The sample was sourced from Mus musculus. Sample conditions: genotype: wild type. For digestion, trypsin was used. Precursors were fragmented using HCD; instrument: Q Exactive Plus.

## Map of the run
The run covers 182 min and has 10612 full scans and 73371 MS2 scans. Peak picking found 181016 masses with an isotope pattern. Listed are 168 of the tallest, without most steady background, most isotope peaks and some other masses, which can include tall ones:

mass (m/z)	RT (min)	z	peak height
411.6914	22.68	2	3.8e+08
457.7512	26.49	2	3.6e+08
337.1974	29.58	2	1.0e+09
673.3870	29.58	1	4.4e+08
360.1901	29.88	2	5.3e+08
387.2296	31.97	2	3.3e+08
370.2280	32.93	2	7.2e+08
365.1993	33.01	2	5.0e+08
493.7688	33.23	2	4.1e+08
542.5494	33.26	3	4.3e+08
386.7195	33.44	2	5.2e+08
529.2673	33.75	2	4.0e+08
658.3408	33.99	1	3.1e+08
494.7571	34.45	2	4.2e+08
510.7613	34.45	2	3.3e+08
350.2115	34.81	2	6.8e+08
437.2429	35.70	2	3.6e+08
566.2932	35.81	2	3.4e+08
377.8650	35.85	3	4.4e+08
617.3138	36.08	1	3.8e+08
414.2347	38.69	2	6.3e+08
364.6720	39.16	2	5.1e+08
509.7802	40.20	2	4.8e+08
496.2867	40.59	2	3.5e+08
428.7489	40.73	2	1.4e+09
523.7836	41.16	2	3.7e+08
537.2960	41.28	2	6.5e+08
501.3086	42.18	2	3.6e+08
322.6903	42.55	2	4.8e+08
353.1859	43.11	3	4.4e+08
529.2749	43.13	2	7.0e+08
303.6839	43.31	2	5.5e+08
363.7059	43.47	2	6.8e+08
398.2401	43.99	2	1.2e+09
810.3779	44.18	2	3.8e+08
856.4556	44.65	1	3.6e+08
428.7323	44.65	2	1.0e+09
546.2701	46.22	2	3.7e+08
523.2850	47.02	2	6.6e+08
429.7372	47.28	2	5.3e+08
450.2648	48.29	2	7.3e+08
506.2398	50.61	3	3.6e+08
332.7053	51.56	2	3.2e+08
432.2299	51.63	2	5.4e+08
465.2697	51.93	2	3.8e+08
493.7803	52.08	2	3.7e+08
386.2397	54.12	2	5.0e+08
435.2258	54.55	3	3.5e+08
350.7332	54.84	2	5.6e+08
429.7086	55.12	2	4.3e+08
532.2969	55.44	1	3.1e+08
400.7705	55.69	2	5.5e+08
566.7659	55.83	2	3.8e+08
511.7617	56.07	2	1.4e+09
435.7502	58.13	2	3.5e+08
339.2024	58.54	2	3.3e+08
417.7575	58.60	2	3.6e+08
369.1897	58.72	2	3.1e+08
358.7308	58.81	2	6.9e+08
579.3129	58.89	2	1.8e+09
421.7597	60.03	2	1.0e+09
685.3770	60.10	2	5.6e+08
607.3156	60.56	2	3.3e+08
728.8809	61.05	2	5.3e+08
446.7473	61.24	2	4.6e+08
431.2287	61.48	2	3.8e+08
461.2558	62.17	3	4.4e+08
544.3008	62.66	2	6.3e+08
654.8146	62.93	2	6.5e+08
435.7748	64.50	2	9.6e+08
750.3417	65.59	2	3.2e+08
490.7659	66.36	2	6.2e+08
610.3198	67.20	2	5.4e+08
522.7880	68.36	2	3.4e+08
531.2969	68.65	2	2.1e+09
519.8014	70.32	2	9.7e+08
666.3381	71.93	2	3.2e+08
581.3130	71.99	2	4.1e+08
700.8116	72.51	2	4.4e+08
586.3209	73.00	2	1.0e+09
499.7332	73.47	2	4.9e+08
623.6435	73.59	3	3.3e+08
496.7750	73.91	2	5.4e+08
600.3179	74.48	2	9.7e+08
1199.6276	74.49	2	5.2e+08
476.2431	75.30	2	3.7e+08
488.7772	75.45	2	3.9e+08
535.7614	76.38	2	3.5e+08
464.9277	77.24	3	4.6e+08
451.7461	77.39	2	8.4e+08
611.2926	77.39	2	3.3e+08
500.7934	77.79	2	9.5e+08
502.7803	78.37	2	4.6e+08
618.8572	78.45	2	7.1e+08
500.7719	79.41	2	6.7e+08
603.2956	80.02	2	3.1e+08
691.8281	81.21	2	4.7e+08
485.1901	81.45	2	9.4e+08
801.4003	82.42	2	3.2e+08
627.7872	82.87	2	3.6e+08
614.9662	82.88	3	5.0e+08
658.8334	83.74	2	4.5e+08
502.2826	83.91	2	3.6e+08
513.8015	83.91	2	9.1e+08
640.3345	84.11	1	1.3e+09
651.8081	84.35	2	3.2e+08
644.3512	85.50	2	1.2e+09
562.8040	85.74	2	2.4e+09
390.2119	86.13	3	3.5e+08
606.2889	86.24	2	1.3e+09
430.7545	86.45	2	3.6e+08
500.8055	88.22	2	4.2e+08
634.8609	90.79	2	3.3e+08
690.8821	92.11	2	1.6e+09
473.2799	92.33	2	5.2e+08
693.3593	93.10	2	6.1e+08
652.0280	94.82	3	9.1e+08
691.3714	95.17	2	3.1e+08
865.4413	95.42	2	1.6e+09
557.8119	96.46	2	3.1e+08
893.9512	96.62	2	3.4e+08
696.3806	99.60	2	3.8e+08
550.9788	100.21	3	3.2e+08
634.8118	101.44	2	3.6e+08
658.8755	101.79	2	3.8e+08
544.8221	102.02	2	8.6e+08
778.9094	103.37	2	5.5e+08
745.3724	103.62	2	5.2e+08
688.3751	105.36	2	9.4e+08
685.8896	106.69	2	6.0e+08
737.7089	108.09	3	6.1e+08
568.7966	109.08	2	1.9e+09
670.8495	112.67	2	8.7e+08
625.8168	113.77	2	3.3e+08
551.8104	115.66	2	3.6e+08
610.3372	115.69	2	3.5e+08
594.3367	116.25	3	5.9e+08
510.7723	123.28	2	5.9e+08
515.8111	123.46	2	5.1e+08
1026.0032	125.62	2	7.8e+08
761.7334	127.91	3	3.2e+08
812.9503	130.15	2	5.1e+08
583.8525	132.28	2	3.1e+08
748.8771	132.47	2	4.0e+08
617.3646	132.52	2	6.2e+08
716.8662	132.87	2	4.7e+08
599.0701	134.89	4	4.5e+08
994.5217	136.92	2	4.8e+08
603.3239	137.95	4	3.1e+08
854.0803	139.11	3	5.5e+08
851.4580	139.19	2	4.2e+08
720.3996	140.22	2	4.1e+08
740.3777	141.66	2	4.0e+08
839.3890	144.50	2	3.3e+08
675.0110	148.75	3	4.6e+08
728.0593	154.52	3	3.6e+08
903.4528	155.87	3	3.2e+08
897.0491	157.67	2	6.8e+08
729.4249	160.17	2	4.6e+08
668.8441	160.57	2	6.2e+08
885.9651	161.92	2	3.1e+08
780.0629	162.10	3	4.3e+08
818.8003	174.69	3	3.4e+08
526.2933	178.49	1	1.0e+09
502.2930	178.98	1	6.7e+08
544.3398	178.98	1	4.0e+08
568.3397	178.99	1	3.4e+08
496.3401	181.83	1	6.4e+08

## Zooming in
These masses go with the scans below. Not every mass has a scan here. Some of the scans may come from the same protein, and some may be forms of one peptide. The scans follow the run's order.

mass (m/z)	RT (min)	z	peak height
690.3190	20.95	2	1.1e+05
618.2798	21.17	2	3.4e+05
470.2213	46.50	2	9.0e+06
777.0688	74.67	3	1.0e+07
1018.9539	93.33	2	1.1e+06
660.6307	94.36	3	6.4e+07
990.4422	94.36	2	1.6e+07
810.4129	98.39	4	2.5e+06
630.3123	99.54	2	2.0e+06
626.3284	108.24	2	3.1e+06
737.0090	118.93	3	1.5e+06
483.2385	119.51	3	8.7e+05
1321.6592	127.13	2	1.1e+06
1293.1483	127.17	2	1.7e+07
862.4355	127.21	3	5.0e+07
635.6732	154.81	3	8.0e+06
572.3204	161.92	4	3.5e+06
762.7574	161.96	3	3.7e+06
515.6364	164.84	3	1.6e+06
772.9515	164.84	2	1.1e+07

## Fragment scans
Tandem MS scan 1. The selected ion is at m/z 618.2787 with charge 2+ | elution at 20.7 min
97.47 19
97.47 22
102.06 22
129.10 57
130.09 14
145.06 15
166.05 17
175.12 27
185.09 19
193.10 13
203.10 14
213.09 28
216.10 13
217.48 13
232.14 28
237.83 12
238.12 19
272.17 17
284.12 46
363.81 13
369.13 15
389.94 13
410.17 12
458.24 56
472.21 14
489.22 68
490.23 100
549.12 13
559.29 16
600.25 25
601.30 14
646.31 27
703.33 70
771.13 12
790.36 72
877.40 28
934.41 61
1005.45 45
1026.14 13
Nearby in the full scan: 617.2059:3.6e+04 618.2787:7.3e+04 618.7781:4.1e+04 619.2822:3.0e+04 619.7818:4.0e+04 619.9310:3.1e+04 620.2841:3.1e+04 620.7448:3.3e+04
Peak labels:
m/z 175.12: y1
m/z 232.14: y2
m/z 458.24: y4
m/z 559.29: y5
m/z 646.31: y6
m/z 703.33: y7
m/z 790.36: y8
m/z 877.40: y9
m/z 934.41: y10
m/z 1005.45: y11
m/z 213.09: b2-H2O
m/z 284.12: b3-H2O
m/z 102.06: a1
m/z 203.10: a2
m/z 145.06: GS internal
m/z 216.10: AGS internal
Call: ETAGSSGSTPEGR
Estimated confidence: very high, 99%
Next best: none in contention
From: Spermatogenesis-defective protein 39 homolog (Vipas39, Q8BGQ1)

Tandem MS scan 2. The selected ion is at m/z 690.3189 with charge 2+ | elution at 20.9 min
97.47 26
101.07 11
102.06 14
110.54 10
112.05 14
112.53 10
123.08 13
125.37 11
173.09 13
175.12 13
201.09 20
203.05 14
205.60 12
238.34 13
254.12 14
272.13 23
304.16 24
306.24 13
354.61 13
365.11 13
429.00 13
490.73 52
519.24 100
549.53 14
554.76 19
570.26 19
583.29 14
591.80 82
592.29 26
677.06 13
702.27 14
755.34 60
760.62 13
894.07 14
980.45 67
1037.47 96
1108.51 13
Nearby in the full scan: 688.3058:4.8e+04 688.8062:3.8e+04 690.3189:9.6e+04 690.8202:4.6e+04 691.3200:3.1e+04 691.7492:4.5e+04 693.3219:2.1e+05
Peak labels:
m/z 175.12: y1
m/z 304.16: y2
m/z 570.26: y4
m/z 755.34: y6
m/z 980.45: y8
m/z 490.73: y8 2+
m/z 1037.47: y9
m/z 519.24: y9 2+
m/z 1108.51: y10
m/z 554.76: y10 2+
m/z 201.09: b2
m/z 272.13: b3
m/z 254.12: b3-H2O
m/z 102.06: a1
m/z 173.09: a2
m/z 101.07: immonium Q
Call: EAAAGPQGQHEER
Estimated confidence: very high, 99%
Next best: none in contention
From: Microtubule-associated protein 1S (Map1s, Q8C052)

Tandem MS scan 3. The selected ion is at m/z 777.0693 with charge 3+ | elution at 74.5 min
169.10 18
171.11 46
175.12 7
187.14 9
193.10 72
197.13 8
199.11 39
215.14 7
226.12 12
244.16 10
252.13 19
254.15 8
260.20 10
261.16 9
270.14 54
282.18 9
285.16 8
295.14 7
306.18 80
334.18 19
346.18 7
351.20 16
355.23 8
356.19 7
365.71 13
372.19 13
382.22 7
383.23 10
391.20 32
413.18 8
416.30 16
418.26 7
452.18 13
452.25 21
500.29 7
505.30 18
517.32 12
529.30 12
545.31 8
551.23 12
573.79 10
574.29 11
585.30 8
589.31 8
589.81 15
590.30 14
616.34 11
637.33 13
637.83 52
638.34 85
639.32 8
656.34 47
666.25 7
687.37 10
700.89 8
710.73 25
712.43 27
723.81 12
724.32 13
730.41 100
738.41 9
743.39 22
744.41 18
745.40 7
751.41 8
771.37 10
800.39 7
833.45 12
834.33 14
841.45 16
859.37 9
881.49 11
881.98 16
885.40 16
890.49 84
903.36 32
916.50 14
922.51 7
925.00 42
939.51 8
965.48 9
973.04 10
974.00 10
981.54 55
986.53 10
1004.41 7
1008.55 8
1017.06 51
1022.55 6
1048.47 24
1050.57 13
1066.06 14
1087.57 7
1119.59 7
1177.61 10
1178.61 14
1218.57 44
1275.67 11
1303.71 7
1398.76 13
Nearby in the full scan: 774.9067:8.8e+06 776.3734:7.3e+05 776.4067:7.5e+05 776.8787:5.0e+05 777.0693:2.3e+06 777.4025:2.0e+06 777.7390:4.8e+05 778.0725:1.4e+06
Peak labels: no ion series assigned
Call: no confident match

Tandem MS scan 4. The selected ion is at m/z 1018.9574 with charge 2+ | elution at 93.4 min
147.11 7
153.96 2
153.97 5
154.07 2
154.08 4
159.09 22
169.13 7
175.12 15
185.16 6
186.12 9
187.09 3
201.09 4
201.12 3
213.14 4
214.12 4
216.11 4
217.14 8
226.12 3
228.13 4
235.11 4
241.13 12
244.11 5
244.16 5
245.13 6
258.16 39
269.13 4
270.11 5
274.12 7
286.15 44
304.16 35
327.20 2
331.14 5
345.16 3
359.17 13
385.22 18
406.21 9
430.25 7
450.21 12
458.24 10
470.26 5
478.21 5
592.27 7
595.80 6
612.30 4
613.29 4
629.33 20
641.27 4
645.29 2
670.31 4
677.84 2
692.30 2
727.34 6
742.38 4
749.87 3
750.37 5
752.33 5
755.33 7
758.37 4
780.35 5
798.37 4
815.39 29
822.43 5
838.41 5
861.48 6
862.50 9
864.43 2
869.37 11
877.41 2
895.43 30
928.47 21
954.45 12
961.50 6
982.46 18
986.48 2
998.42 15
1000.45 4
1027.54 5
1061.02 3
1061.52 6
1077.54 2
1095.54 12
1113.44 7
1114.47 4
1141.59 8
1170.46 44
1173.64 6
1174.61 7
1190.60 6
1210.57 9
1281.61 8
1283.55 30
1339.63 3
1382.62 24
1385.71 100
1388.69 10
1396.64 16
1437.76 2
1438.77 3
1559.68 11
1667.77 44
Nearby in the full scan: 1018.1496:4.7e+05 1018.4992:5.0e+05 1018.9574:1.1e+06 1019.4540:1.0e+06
Peak labels:
m/z 147.11: y1
m/z 670.31: y5
m/z 727.34: y6
m/z 798.37: y7
m/z 895.43: y8
m/z 982.46: y9
m/z 1095.54: y10
m/z 1210.57: y11
m/z 1281.61: y12
m/z 1396.64: y13
m/z 1559.68: y14
m/z 780.35: y14 2+
m/z 235.11: b2
m/z 641.27: b5
m/z 201.12: y2-NH3
m/z 877.41: y8-H2O
m/z 1077.54: y10-H2O
m/z 274.12: b3-H2O
m/z 159.09: immonium W
Call: FSGWYDADLSPAGH(cam)EEAK
Estimated confidence: low, 60%
Next best: FSGWYDADLSPAGHEE(cam)AK - very low, 5%; FSGWYDADLSPAGHE(cam)EAK - very low, 5%
These differ only in where the modification sits.
From: Phosphoglycerate mutase 1 (Pgam1, Q9DBJ1), if the peptide is right

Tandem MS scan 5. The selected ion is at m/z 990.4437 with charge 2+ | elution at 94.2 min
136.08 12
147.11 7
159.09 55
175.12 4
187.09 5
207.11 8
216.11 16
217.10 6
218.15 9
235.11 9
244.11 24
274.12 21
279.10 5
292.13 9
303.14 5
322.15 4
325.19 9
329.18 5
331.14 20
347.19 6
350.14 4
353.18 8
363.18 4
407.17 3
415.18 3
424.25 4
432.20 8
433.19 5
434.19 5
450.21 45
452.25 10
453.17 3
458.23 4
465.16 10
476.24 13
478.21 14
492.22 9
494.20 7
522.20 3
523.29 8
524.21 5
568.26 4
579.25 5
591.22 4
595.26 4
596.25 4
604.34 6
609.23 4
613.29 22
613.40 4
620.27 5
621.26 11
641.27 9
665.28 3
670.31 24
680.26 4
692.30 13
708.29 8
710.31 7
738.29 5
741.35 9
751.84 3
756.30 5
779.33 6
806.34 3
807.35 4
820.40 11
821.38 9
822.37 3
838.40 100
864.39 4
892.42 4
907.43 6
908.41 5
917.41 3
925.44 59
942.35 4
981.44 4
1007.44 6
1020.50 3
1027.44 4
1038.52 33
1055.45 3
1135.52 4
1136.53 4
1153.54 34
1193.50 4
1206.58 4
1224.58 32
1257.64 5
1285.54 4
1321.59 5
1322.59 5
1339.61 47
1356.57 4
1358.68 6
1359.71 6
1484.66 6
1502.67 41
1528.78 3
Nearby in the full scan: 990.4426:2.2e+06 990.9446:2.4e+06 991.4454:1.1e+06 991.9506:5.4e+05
Peak labels:
m/z 147.11: y1
m/z 218.15: y2
m/z 347.19: y3
m/z 476.24: y4
m/z 670.31: y6
m/z 741.35: y7
m/z 838.40: y8
m/z 925.44: y9
m/z 1038.52: y10
m/z 1153.54: y11
m/z 1224.58: y12
m/z 1339.61: y13
m/z 1502.67: y14
m/z 751.84: y14 2+
m/z 235.11: b2
m/z 292.13: b3
m/z 478.21: b4
m/z 641.27: b5
m/z 756.30: b6
m/z 942.35: b8
m/z 1055.45: b9
m/z 329.18: y3-H2O
m/z 458.23: y4-H2O
m/z 820.40: y8-H2O
m/z 821.38: y8-NH3
m/z 907.43: y9-H2O
m/z 908.41: y9-NH3
m/z 1020.50: y10-H2O
m/z 1206.58: y12-H2O
m/z 1322.59: y13-NH3
m/z 1484.66: y14-H2O
m/z 864.39: y16-H2O 2+
m/z 217.10: b2-H2O
m/z 274.12: b3-H2O
m/z 738.29: b6-H2O
m/z 207.11: a2
m/z 450.21: a4
m/z 1027.44: a9
m/z 981.44: parent-H2O 2+
m/z 216.11: GW-CO internal
m/z 244.11: GW internal
m/z 279.10: YD internal
m/z 331.14: SGW internal
m/z 363.18: PAGH internal
m/z 407.17: GWY internal
m/z 415.18: DADL internal
m/z 453.17: GHEE internal
m/z 465.16: YDAD internal
m/z 492.22: PAGHE internal
m/z 494.20: SGWY internal
m/z 522.20: GWYD internal
m/z 621.26: PAGHEE internal
m/z 136.08: immonium Y
m/z 159.09: immonium W
Call: FSGWYDADLSPAGHEEAK
Estimated confidence: very high, 99%
Next best: none in contention
From: Phosphoglycerate mutase 1 (Pgam1, Q9DBJ1)

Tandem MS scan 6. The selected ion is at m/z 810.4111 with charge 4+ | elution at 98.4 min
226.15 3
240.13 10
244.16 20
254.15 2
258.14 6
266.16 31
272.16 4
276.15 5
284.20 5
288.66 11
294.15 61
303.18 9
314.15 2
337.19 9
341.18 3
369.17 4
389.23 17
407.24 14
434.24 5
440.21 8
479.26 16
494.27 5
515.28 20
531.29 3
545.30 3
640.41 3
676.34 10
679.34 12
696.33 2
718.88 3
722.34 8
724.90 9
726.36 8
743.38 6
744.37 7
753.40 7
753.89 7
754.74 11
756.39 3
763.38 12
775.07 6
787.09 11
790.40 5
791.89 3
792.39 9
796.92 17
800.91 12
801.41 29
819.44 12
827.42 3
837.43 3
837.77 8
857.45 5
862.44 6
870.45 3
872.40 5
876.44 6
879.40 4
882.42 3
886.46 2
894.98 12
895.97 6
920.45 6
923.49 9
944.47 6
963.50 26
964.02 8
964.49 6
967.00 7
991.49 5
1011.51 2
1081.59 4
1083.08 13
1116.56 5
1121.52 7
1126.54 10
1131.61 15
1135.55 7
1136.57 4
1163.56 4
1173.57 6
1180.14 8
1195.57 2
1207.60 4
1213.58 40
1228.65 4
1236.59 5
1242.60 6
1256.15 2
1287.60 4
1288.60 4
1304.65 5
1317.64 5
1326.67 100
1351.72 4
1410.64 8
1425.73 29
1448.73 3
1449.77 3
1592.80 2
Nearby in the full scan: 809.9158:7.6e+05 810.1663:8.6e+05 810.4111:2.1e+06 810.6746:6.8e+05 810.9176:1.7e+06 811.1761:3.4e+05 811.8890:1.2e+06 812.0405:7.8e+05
Peak labels:
m/z 276.15: y2
m/z 676.34: y6
m/z 870.45: y8
m/z 1351.72: y12
m/z 724.90: y13 2+
m/z 753.40: y14 2+
m/z 1592.80: y15
m/z 796.92: y15 2+
m/z 894.98: y17 2+
m/z 923.49: y18 2+
m/z 967.00: y19 2+
m/z 837.43: y26 3+
m/z 284.20: b3
m/z 726.36: b8
m/z 920.45: b10
m/z 991.49: b11
m/z 1135.55: b13
m/z 258.14: y2-H2O
m/z 756.39: y7-NH3
m/z 886.46: y17-NH3 2+
m/z 1326.67: y27-H2O 2+
m/z 963.50: a11
m/z 254.15: GPV internal
m/z 341.18: SGPV internal
m/z 753.89: y14 2+ isotope
m/z 837.77: y26 3+ isotope
Call: VALAGGPC(cam)PPASGPASGPVSGPPVERPPLATDEK via the M+3 peak
Estimated confidence: high, 90%
Next best: none in contention
From: F-box/LRR-repeat protein 16 (Fbxl16, A2RT62)

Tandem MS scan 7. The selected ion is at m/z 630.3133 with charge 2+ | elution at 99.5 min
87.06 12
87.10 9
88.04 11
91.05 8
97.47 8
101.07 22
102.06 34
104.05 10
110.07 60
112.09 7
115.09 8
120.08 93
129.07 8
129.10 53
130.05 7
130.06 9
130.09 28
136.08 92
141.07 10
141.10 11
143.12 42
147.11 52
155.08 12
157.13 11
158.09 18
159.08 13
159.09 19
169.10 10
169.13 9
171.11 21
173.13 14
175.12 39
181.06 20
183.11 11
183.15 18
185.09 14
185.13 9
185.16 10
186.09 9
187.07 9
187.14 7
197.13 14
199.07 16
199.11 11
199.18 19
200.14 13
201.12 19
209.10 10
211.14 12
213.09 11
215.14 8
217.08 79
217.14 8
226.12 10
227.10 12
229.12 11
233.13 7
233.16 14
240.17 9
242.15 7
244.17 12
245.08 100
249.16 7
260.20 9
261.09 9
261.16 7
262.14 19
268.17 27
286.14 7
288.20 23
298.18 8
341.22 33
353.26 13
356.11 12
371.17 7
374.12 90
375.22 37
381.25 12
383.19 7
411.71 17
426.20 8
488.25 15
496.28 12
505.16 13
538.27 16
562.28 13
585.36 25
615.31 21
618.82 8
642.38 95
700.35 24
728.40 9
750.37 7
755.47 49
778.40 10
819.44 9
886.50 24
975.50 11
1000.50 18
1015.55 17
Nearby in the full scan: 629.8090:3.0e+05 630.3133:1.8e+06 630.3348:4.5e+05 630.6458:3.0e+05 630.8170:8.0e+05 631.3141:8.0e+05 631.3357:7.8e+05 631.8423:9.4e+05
Peak labels:
m/z 147.11: y1
m/z 262.14: y2
m/z 375.22: y3
m/z 585.36: y5
m/z 642.38: y6
m/z 755.47: y7
m/z 886.50: y8
m/z 1015.55: y9
m/z 245.08: b2
m/z 374.12: b3
m/z 505.16: b4
m/z 129.10: y1-H2O
m/z 130.09: y1-NH3
m/z 356.11: b3-H2O
m/z 88.04: a1
m/z 217.08: a2
m/z 268.17: IGP internal
m/z 381.25: IGPI internal
m/z 102.06: immonium E
m/z 104.05: immonium M
Call: DEEMIGPILDK
Estimated confidence: very high, 99%
Next best: none in contention
From: Obg-like ATPase 1 (Ola1, Q9CZ30)

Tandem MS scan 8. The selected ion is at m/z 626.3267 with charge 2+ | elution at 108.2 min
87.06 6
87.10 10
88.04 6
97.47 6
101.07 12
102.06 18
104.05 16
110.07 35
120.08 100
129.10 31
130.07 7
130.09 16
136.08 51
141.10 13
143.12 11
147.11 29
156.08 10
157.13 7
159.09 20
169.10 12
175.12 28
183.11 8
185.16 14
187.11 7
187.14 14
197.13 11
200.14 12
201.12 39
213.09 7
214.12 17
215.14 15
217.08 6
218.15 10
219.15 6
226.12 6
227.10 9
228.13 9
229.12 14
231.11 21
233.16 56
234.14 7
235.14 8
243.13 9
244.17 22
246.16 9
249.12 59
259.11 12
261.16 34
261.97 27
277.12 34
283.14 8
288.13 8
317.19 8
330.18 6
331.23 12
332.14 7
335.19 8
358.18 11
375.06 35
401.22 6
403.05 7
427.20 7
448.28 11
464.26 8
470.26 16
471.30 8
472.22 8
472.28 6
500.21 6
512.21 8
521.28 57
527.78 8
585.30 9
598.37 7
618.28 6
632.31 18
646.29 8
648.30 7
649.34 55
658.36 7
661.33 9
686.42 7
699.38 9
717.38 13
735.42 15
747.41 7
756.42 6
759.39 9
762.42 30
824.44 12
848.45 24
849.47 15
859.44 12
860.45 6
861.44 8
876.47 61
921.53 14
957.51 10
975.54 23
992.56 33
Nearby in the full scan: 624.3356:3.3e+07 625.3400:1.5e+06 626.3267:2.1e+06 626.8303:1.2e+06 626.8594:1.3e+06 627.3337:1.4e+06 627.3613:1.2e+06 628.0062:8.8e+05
Peak labels:
m/z 175.12: y1
m/z 246.16: y2
m/z 317.19: y3
m/z 464.26: y4
m/z 521.28: y5
m/z 649.34: y6
m/z 762.42: y7
m/z 876.47: y8
m/z 975.54: y9
m/z 277.12: b2
m/z 632.31: y6-NH3
m/z 859.44: y8-NH3
m/z 259.11: b2-H2O
m/z 358.18: b3-H2O
m/z 472.22: b4-H2O
m/z 585.30: b5-H2O
m/z 102.06: a1
m/z 249.12: a2
m/z 87.06: immonium N
m/z 101.07: immonium Q
m/z 120.08: immonium F
Call: EFVNLQGFAAR
Estimated confidence: very high, 99%
Next best: none in contention
From: F-box/LRR-repeat protein 16 (Fbxl16, A2RT62)
Probably co-isolated: FLASVSTVLTSK (2+), giving y1 147.11, y2 234.14, b2 261.16, y3 335.19, y4 448.28, y7 735.42, y9 921.53, y10 992.56

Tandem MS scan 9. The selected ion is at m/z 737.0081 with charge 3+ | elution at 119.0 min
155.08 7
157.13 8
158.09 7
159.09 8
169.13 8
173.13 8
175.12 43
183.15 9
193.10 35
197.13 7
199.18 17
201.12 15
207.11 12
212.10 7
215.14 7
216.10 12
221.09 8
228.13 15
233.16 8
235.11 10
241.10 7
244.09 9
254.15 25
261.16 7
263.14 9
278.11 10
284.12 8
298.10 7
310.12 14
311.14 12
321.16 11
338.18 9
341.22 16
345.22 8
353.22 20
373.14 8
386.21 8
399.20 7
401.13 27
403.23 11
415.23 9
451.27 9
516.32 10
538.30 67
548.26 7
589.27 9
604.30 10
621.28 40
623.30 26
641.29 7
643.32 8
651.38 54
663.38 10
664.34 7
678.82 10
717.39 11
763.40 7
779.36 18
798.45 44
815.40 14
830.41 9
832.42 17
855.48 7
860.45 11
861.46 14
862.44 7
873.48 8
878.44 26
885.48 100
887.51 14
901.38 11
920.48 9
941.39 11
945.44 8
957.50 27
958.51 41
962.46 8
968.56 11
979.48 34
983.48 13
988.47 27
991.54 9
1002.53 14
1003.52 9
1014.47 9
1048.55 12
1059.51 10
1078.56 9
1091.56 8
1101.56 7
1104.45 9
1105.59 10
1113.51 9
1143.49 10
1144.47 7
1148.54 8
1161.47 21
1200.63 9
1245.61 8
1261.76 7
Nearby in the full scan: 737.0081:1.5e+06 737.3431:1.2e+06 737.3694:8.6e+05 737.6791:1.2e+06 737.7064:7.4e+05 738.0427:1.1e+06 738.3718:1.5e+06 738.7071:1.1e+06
Peak labels:
m/z 175.12: y1
m/z 338.18: y2
m/z 451.27: y3
m/z 538.30: y4
m/z 651.38: y5
m/z 798.45: y6
m/z 885.48: y7
m/z 1048.55: y8
m/z 221.09: b2
m/z 278.11: b3
m/z 1104.45: b11
m/z 1161.47: b12
m/z 158.09: y1-NH3
m/z 321.16: y2-NH3
m/z 193.10: a2
Call: GYGIC(cam)HGTSGNGYSFLSLYR
Estimated confidence: very high, 99%
Next best: none in contention
From: LanC-like protein 2 (Lancl2, Q9JJK2)
Probably co-isolated: LGEHNIDVLEGNEQFINAAK (3+), giving y5 516.32, y6 663.38, b6 664.34, b7 779.36, b8 878.44, y8 920.48

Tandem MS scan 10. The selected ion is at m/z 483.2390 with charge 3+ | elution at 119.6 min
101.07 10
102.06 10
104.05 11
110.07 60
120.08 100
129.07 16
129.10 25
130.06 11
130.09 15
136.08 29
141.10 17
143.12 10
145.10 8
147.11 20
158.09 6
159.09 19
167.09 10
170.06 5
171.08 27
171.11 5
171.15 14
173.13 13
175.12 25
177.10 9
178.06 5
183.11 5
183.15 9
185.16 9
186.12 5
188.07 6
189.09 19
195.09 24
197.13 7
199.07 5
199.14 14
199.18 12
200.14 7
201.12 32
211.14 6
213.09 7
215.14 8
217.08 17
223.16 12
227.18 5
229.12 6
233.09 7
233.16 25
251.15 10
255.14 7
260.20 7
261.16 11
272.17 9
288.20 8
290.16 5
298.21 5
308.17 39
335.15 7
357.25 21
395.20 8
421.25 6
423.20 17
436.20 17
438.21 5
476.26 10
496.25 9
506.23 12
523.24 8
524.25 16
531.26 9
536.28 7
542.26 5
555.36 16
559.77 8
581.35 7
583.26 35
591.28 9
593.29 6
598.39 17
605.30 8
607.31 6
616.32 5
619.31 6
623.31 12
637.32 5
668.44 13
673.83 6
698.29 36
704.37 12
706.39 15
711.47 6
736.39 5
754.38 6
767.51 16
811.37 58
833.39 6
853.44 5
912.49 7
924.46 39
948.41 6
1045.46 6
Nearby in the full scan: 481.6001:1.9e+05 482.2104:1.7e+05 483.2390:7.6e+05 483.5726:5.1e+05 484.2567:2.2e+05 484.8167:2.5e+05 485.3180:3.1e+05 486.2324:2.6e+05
Peak labels:
m/z 175.12: y1
m/z 335.15: y2
m/z 436.20: y3
m/z 583.26: y4
m/z 698.29: y5
m/z 811.37: y6
m/z 924.46: y7
m/z 531.26: y8 2+
m/z 559.77: y9 2+
m/z 616.32: y10 2+
m/z 673.83: y11 2+
m/z 217.08: b2
m/z 524.25: b5
m/z 637.32: b6
m/z 158.09: y1-NH3
m/z 607.31: y10-H2O 2+
m/z 199.07: b2-H2O
m/z 506.23: b5-H2O
m/z 189.09: a2
m/z 496.25: a5
m/z 308.17: LGH internal
m/z 421.25: LGHI internal
m/z 423.20: DLGH internal
m/z 110.07: immonium H
m/z 120.08: immonium F
Call: TDLGHILDFTC(cam)R
Estimated confidence: very high, 99%
Next best: none in contention
From: Nischarin (Nisch, Q80TM9)
Probably co-isolated: VVVLGLLPR (2+), giving b2 199.14, y2 272.17, b3 298.21, y5 555.36, y6 668.44, y7 767.51

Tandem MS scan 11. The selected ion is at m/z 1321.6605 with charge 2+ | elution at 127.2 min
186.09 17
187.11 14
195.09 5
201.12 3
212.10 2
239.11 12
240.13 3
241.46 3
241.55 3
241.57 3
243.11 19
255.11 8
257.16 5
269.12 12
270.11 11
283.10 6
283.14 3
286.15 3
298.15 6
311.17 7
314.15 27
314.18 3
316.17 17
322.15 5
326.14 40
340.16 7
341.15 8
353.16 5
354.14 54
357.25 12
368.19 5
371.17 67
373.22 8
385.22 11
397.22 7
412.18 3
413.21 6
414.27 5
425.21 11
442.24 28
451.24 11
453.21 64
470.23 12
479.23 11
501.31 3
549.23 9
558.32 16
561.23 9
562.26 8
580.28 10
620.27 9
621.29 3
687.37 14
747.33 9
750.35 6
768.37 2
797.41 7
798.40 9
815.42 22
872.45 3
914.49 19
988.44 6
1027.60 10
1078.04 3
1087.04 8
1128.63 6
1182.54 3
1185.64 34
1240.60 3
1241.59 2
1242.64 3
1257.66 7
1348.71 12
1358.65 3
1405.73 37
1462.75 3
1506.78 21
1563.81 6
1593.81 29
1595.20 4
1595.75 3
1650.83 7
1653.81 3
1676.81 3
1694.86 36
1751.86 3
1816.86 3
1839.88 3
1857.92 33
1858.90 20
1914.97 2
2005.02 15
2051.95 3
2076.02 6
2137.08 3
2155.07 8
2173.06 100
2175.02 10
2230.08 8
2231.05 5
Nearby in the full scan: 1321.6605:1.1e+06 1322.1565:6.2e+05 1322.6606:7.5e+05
Peak labels:
m/z 357.25: y3
m/z 501.31: y5
m/z 558.32: y6
m/z 687.37: y7
m/z 815.42: y8
m/z 914.49: y9
m/z 1128.63: y11
m/z 1185.64: y12
m/z 1348.71: y13
m/z 1405.73: y14
m/z 1506.78: y15
m/z 1593.81: y16
m/z 797.41: y16 2+
m/z 1694.86: y17
m/z 1857.92: y18
m/z 2076.02: y20
m/z 2173.06: y21
m/z 1087.04: y21 2+
m/z 186.09: b2
m/z 243.11: b3
m/z 314.15: b4
m/z 371.17: b5
m/z 470.23: b6
m/z 798.40: y8-NH3
m/z 2155.07: y21-H2O
m/z 1078.04: y21-H2O 2+
m/z 353.16: b5-H2O
m/z 286.15: a4
m/z 442.24: a6
m/z 316.17: PAF internal
m/z 412.18: FYT internal
m/z 479.23: PAFY internal
m/z 580.28: PAFYT internal
Call: (cam)-AGGAGVPAFYTSTGYGTLVQEGGSPIK
Estimated confidence: moderate, 65%
Next best: none in contention
From: Succinyl-CoA:3-ketoacid coenzyme A transferase 1, mitochondrial (Oxct1, Q9D0K2), if the peptide is right

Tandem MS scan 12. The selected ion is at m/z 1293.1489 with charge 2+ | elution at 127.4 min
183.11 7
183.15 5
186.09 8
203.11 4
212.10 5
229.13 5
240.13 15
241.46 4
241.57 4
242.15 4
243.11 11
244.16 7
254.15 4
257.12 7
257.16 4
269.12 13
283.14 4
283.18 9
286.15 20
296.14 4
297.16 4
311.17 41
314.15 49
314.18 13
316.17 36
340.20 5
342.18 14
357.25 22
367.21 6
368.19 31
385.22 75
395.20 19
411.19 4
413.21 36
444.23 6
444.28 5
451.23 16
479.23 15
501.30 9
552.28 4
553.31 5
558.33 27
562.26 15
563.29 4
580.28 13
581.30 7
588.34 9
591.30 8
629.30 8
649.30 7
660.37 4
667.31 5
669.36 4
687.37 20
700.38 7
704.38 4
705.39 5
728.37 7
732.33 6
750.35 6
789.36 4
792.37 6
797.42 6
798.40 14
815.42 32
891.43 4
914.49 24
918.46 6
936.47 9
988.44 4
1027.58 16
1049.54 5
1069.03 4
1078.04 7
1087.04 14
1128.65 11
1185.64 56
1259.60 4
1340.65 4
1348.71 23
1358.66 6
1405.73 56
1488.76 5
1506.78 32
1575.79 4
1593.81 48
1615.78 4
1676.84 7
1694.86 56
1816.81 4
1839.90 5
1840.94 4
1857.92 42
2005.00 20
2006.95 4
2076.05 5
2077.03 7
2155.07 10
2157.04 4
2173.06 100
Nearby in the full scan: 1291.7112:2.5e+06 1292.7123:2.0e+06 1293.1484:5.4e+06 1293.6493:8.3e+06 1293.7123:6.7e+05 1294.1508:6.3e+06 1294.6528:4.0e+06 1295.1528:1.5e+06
Peak labels:
m/z 357.25: y3
m/z 444.28: y4
m/z 501.30: y5
m/z 558.33: y6
m/z 687.37: y7
m/z 815.42: y8
m/z 914.49: y9
m/z 1027.58: y10
m/z 1185.64: y12
m/z 1348.71: y13
m/z 1405.73: y14
m/z 1506.78: y15
m/z 1593.81: y16
m/z 1694.86: y17
m/z 1857.92: y18
m/z 2005.00: y19
m/z 2173.06: y21
m/z 1087.04: y21 2+
m/z 186.09: b3
m/z 257.12: b4
m/z 314.15: b5
m/z 413.21: b6
m/z 581.30: b8
m/z 728.37: b9
m/z 669.36: y7-H2O
m/z 798.40: y8-NH3
m/z 1488.76: y15-H2O
m/z 1575.79: y16-H2O
m/z 1676.84: y17-H2O
m/z 1839.90: y18-H2O
m/z 2155.07: y21-H2O
m/z 1078.04: y21-H2O 2+
m/z 296.14: b5-H2O
m/z 395.20: b6-H2O
m/z 563.29: b8-H2O
m/z 229.13: a4
m/z 286.15: a5
m/z 385.22: a6
m/z 553.31: a8
m/z 700.38: a9
m/z 243.11: GGAG internal
m/z 254.15: GVP internal
m/z 316.17: PAF internal
m/z 479.23: PAFY internal
m/z 580.28: PAFYT internal
m/z 667.31: PAFYTS internal
Call: AGGAGVPAFYTSTGYGTLVQEGGSPIK
Estimated confidence: very high, 99%
Next best: none in contention
From: Succinyl-CoA:3-ketoacid coenzyme A transferase 1, mitochondrial (Oxct1, Q9D0K2)

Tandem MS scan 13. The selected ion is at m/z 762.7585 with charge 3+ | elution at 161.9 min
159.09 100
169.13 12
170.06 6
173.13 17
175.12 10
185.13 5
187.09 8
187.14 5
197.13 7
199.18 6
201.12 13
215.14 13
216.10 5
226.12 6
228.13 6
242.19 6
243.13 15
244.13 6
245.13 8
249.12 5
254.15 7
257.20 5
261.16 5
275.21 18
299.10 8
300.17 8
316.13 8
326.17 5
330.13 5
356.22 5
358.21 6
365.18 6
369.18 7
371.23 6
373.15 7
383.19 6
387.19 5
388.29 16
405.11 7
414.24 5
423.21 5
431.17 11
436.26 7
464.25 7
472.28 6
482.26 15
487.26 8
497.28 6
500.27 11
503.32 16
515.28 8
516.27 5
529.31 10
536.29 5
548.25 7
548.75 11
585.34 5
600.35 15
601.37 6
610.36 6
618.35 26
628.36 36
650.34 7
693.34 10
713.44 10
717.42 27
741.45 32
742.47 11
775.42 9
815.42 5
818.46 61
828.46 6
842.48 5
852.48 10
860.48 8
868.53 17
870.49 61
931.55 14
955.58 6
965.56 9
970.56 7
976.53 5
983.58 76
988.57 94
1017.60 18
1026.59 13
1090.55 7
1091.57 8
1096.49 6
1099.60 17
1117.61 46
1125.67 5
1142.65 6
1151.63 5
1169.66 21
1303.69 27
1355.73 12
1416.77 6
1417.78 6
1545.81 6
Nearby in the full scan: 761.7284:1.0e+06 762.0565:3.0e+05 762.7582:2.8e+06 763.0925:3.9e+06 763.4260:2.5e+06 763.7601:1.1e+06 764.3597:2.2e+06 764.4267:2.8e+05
Peak labels:
m/z 275.21: y2
m/z 388.29: y3
m/z 503.32: y4
m/z 618.35: y5
m/z 717.42: y6
m/z 818.46: y7
m/z 931.55: y8
m/z 988.57: y9
m/z 1117.61: y10
m/z 1303.69: y11
m/z 1416.77: y12
m/z 1545.81: y13
m/z 244.13: b2
m/z 414.24: b4
m/z 515.28: b5
m/z 628.36: b6
m/z 741.45: b7
m/z 371.23: b7 2+
m/z 870.49: b8
m/z 983.58: b9
m/z 1169.66: b10
m/z 1355.73: b12
m/z 257.20: y2-H2O
m/z 970.56: y9-H2O
m/z 1099.60: y10-H2O
m/z 226.12: b2-H2O
m/z 497.28: b5-H2O
m/z 610.36: b6-H2O
m/z 852.48: b8-H2O
m/z 965.56: b9-H2O
m/z 955.58: a9
m/z 173.13: TV-CO internal
m/z 187.14: LT-CO internal
m/z 197.13: LT-H2O internal
m/z 201.12: TV internal
m/z 215.14: LT internal
m/z 242.19: IK internal
m/z 243.13: IE internal
m/z 330.13: VDD internal
m/z 356.22: LIE internal
m/z 373.15: WEG internal
m/z 387.19: N(deam)GLT internal
m/z 431.17: TVDD internal
m/z 159.09: immonium W
Call: KN(deam)GLTLIELWEGLTVDDIKK
Estimated confidence: very high, 98%
Next best: none in contention
From: Succinyl-CoA:3-ketoacid coenzyme A transferase 1, mitochondrial (Oxct1, Q9D0K2)

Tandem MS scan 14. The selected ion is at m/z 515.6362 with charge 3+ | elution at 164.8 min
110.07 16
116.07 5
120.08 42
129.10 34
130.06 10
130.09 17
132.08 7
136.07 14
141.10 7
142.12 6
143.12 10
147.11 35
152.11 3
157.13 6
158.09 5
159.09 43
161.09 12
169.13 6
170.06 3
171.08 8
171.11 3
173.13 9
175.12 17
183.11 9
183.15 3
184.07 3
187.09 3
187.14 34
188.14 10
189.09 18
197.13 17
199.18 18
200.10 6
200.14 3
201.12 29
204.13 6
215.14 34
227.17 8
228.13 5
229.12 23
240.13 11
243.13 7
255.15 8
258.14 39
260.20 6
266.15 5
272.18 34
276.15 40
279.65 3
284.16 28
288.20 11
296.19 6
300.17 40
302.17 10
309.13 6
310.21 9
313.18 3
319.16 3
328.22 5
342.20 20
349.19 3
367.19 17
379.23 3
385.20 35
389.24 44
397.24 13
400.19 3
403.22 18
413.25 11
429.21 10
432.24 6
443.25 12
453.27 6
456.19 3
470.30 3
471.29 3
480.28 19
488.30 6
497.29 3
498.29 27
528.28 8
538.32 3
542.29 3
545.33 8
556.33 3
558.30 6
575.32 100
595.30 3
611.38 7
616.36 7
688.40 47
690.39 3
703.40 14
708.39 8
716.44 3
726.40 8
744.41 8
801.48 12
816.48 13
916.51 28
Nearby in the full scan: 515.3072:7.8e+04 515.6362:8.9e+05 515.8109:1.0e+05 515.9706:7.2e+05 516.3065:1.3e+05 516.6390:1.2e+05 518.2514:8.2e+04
Peak labels:
m/z 147.11: y1
m/z 276.15: y2
m/z 389.24: y3
m/z 575.32: y4
m/z 688.40: y5
m/z 801.48: y6
m/z 916.51: y7
m/z 189.09: b2
m/z 302.17: b3
m/z 403.22: b4
m/z 744.41: b7
m/z 129.10: y1-H2O
m/z 130.09: y1-NH3
m/z 258.14: y2-H2O
m/z 130.06: y2-NH3 2+
m/z 279.65: y4-NH3 2+
m/z 171.08: b2-H2O
m/z 284.16: b3-H2O
m/z 385.20: b4-H2O
m/z 498.29: b5-H2O
m/z 611.38: b6-H2O
m/z 726.40: b7-H2O
m/z 161.09: a2
m/z 173.13: SL-CO internal
m/z 183.11: SL-H2O internal
m/z 187.14: LT-CO internal
m/z 197.13: LT-H2O internal
m/z 199.18: LL-CO internal
m/z 201.12: SL internal
m/z 215.14: LT internal
m/z 227.17: LL internal
m/z 229.12: LD internal
m/z 243.13: LE internal
m/z 272.18: IW-CO internal
m/z 300.17: IW internal
m/z 310.21: LTL-H2O internal
m/z 328.22: LTL internal
m/z 342.20: LLD internal
m/z 413.25: LIW internal
m/z 429.21: WLE internal
m/z 443.25: TLLD internal
m/z 528.28: DLIW internal
m/z 542.29: IWLE internal
m/z 159.09: immonium W
Call: TSLTLLDLIWLEK
Estimated confidence: very high, 99%
Next best: none in contention
From: NADH-ubiquinone oxidoreductase chain 5 (Mtnd5, P03921)

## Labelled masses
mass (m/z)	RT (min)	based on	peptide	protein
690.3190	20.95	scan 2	EAAAGPQGQHEER	Map1s
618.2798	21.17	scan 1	ETAGSSGSTPEGR	Vipas39
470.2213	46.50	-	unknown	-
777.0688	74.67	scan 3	unknown	-
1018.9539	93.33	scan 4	FSGWYDADLSPAGH(cam)EEAK (uncertain)	Pgam1, if the peptide is right
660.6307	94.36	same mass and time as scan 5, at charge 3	FSGWYDADLSPAGHEEAK	Pgam1
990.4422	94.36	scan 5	FSGWYDADLSPAGHEEAK	Pgam1
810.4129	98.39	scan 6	VALAGGPC(cam)PPASGPASGPVSGPPVERPPLATDEK via the M+3 peak	Fbxl16
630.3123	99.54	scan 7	DEEMIGPILDK	Ola1
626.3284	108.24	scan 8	EFVNLQGFAAR	Fbxl16
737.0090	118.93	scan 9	GYGIC(cam)HGTSGNGYSFLSLYR	Lancl2
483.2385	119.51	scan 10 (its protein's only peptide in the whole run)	TDLGHILDFTC(cam)R	Nisch (rests on one peptide)
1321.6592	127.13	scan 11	(cam)-AGGAGVPAFYTSTGYGTLVQEGGSPIK (uncertain)	Oxct1, if the peptide is right
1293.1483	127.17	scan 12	AGGAGVPAFYTSTGYGTLVQEGGSPIK	Oxct1
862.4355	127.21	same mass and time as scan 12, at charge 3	AGGAGVPAFYTSTGYGTLVQEGGSPIK	Oxct1
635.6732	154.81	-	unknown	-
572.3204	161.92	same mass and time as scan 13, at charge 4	KN(deam)GLTLIELWEGLTVDDIKK	Oxct1
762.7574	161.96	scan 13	KN(deam)GLTLIELWEGLTVDDIKK	Oxct1
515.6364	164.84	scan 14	TSLTLLDLIWLEK	Mtnd5
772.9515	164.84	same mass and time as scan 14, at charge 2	TSLTLLDLIWLEK	Mtnd5

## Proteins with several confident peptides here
- Scans 6 and 8: 2 peptides of F-box/LRR-repeat protein 16 (Fbxl16, A2RT62). These scans cover residues 67-100 and 156-166 of its 479 residues.
- Scans 12 and 13: 2 peptides of Succinyl-CoA:3-ketoacid coenzyme A transferase 1, mitochondrial (Oxct1, Q9D0K2). These scans cover residues 147-173 and 481-500 of its 520 residues. Scan 11 may belong here too.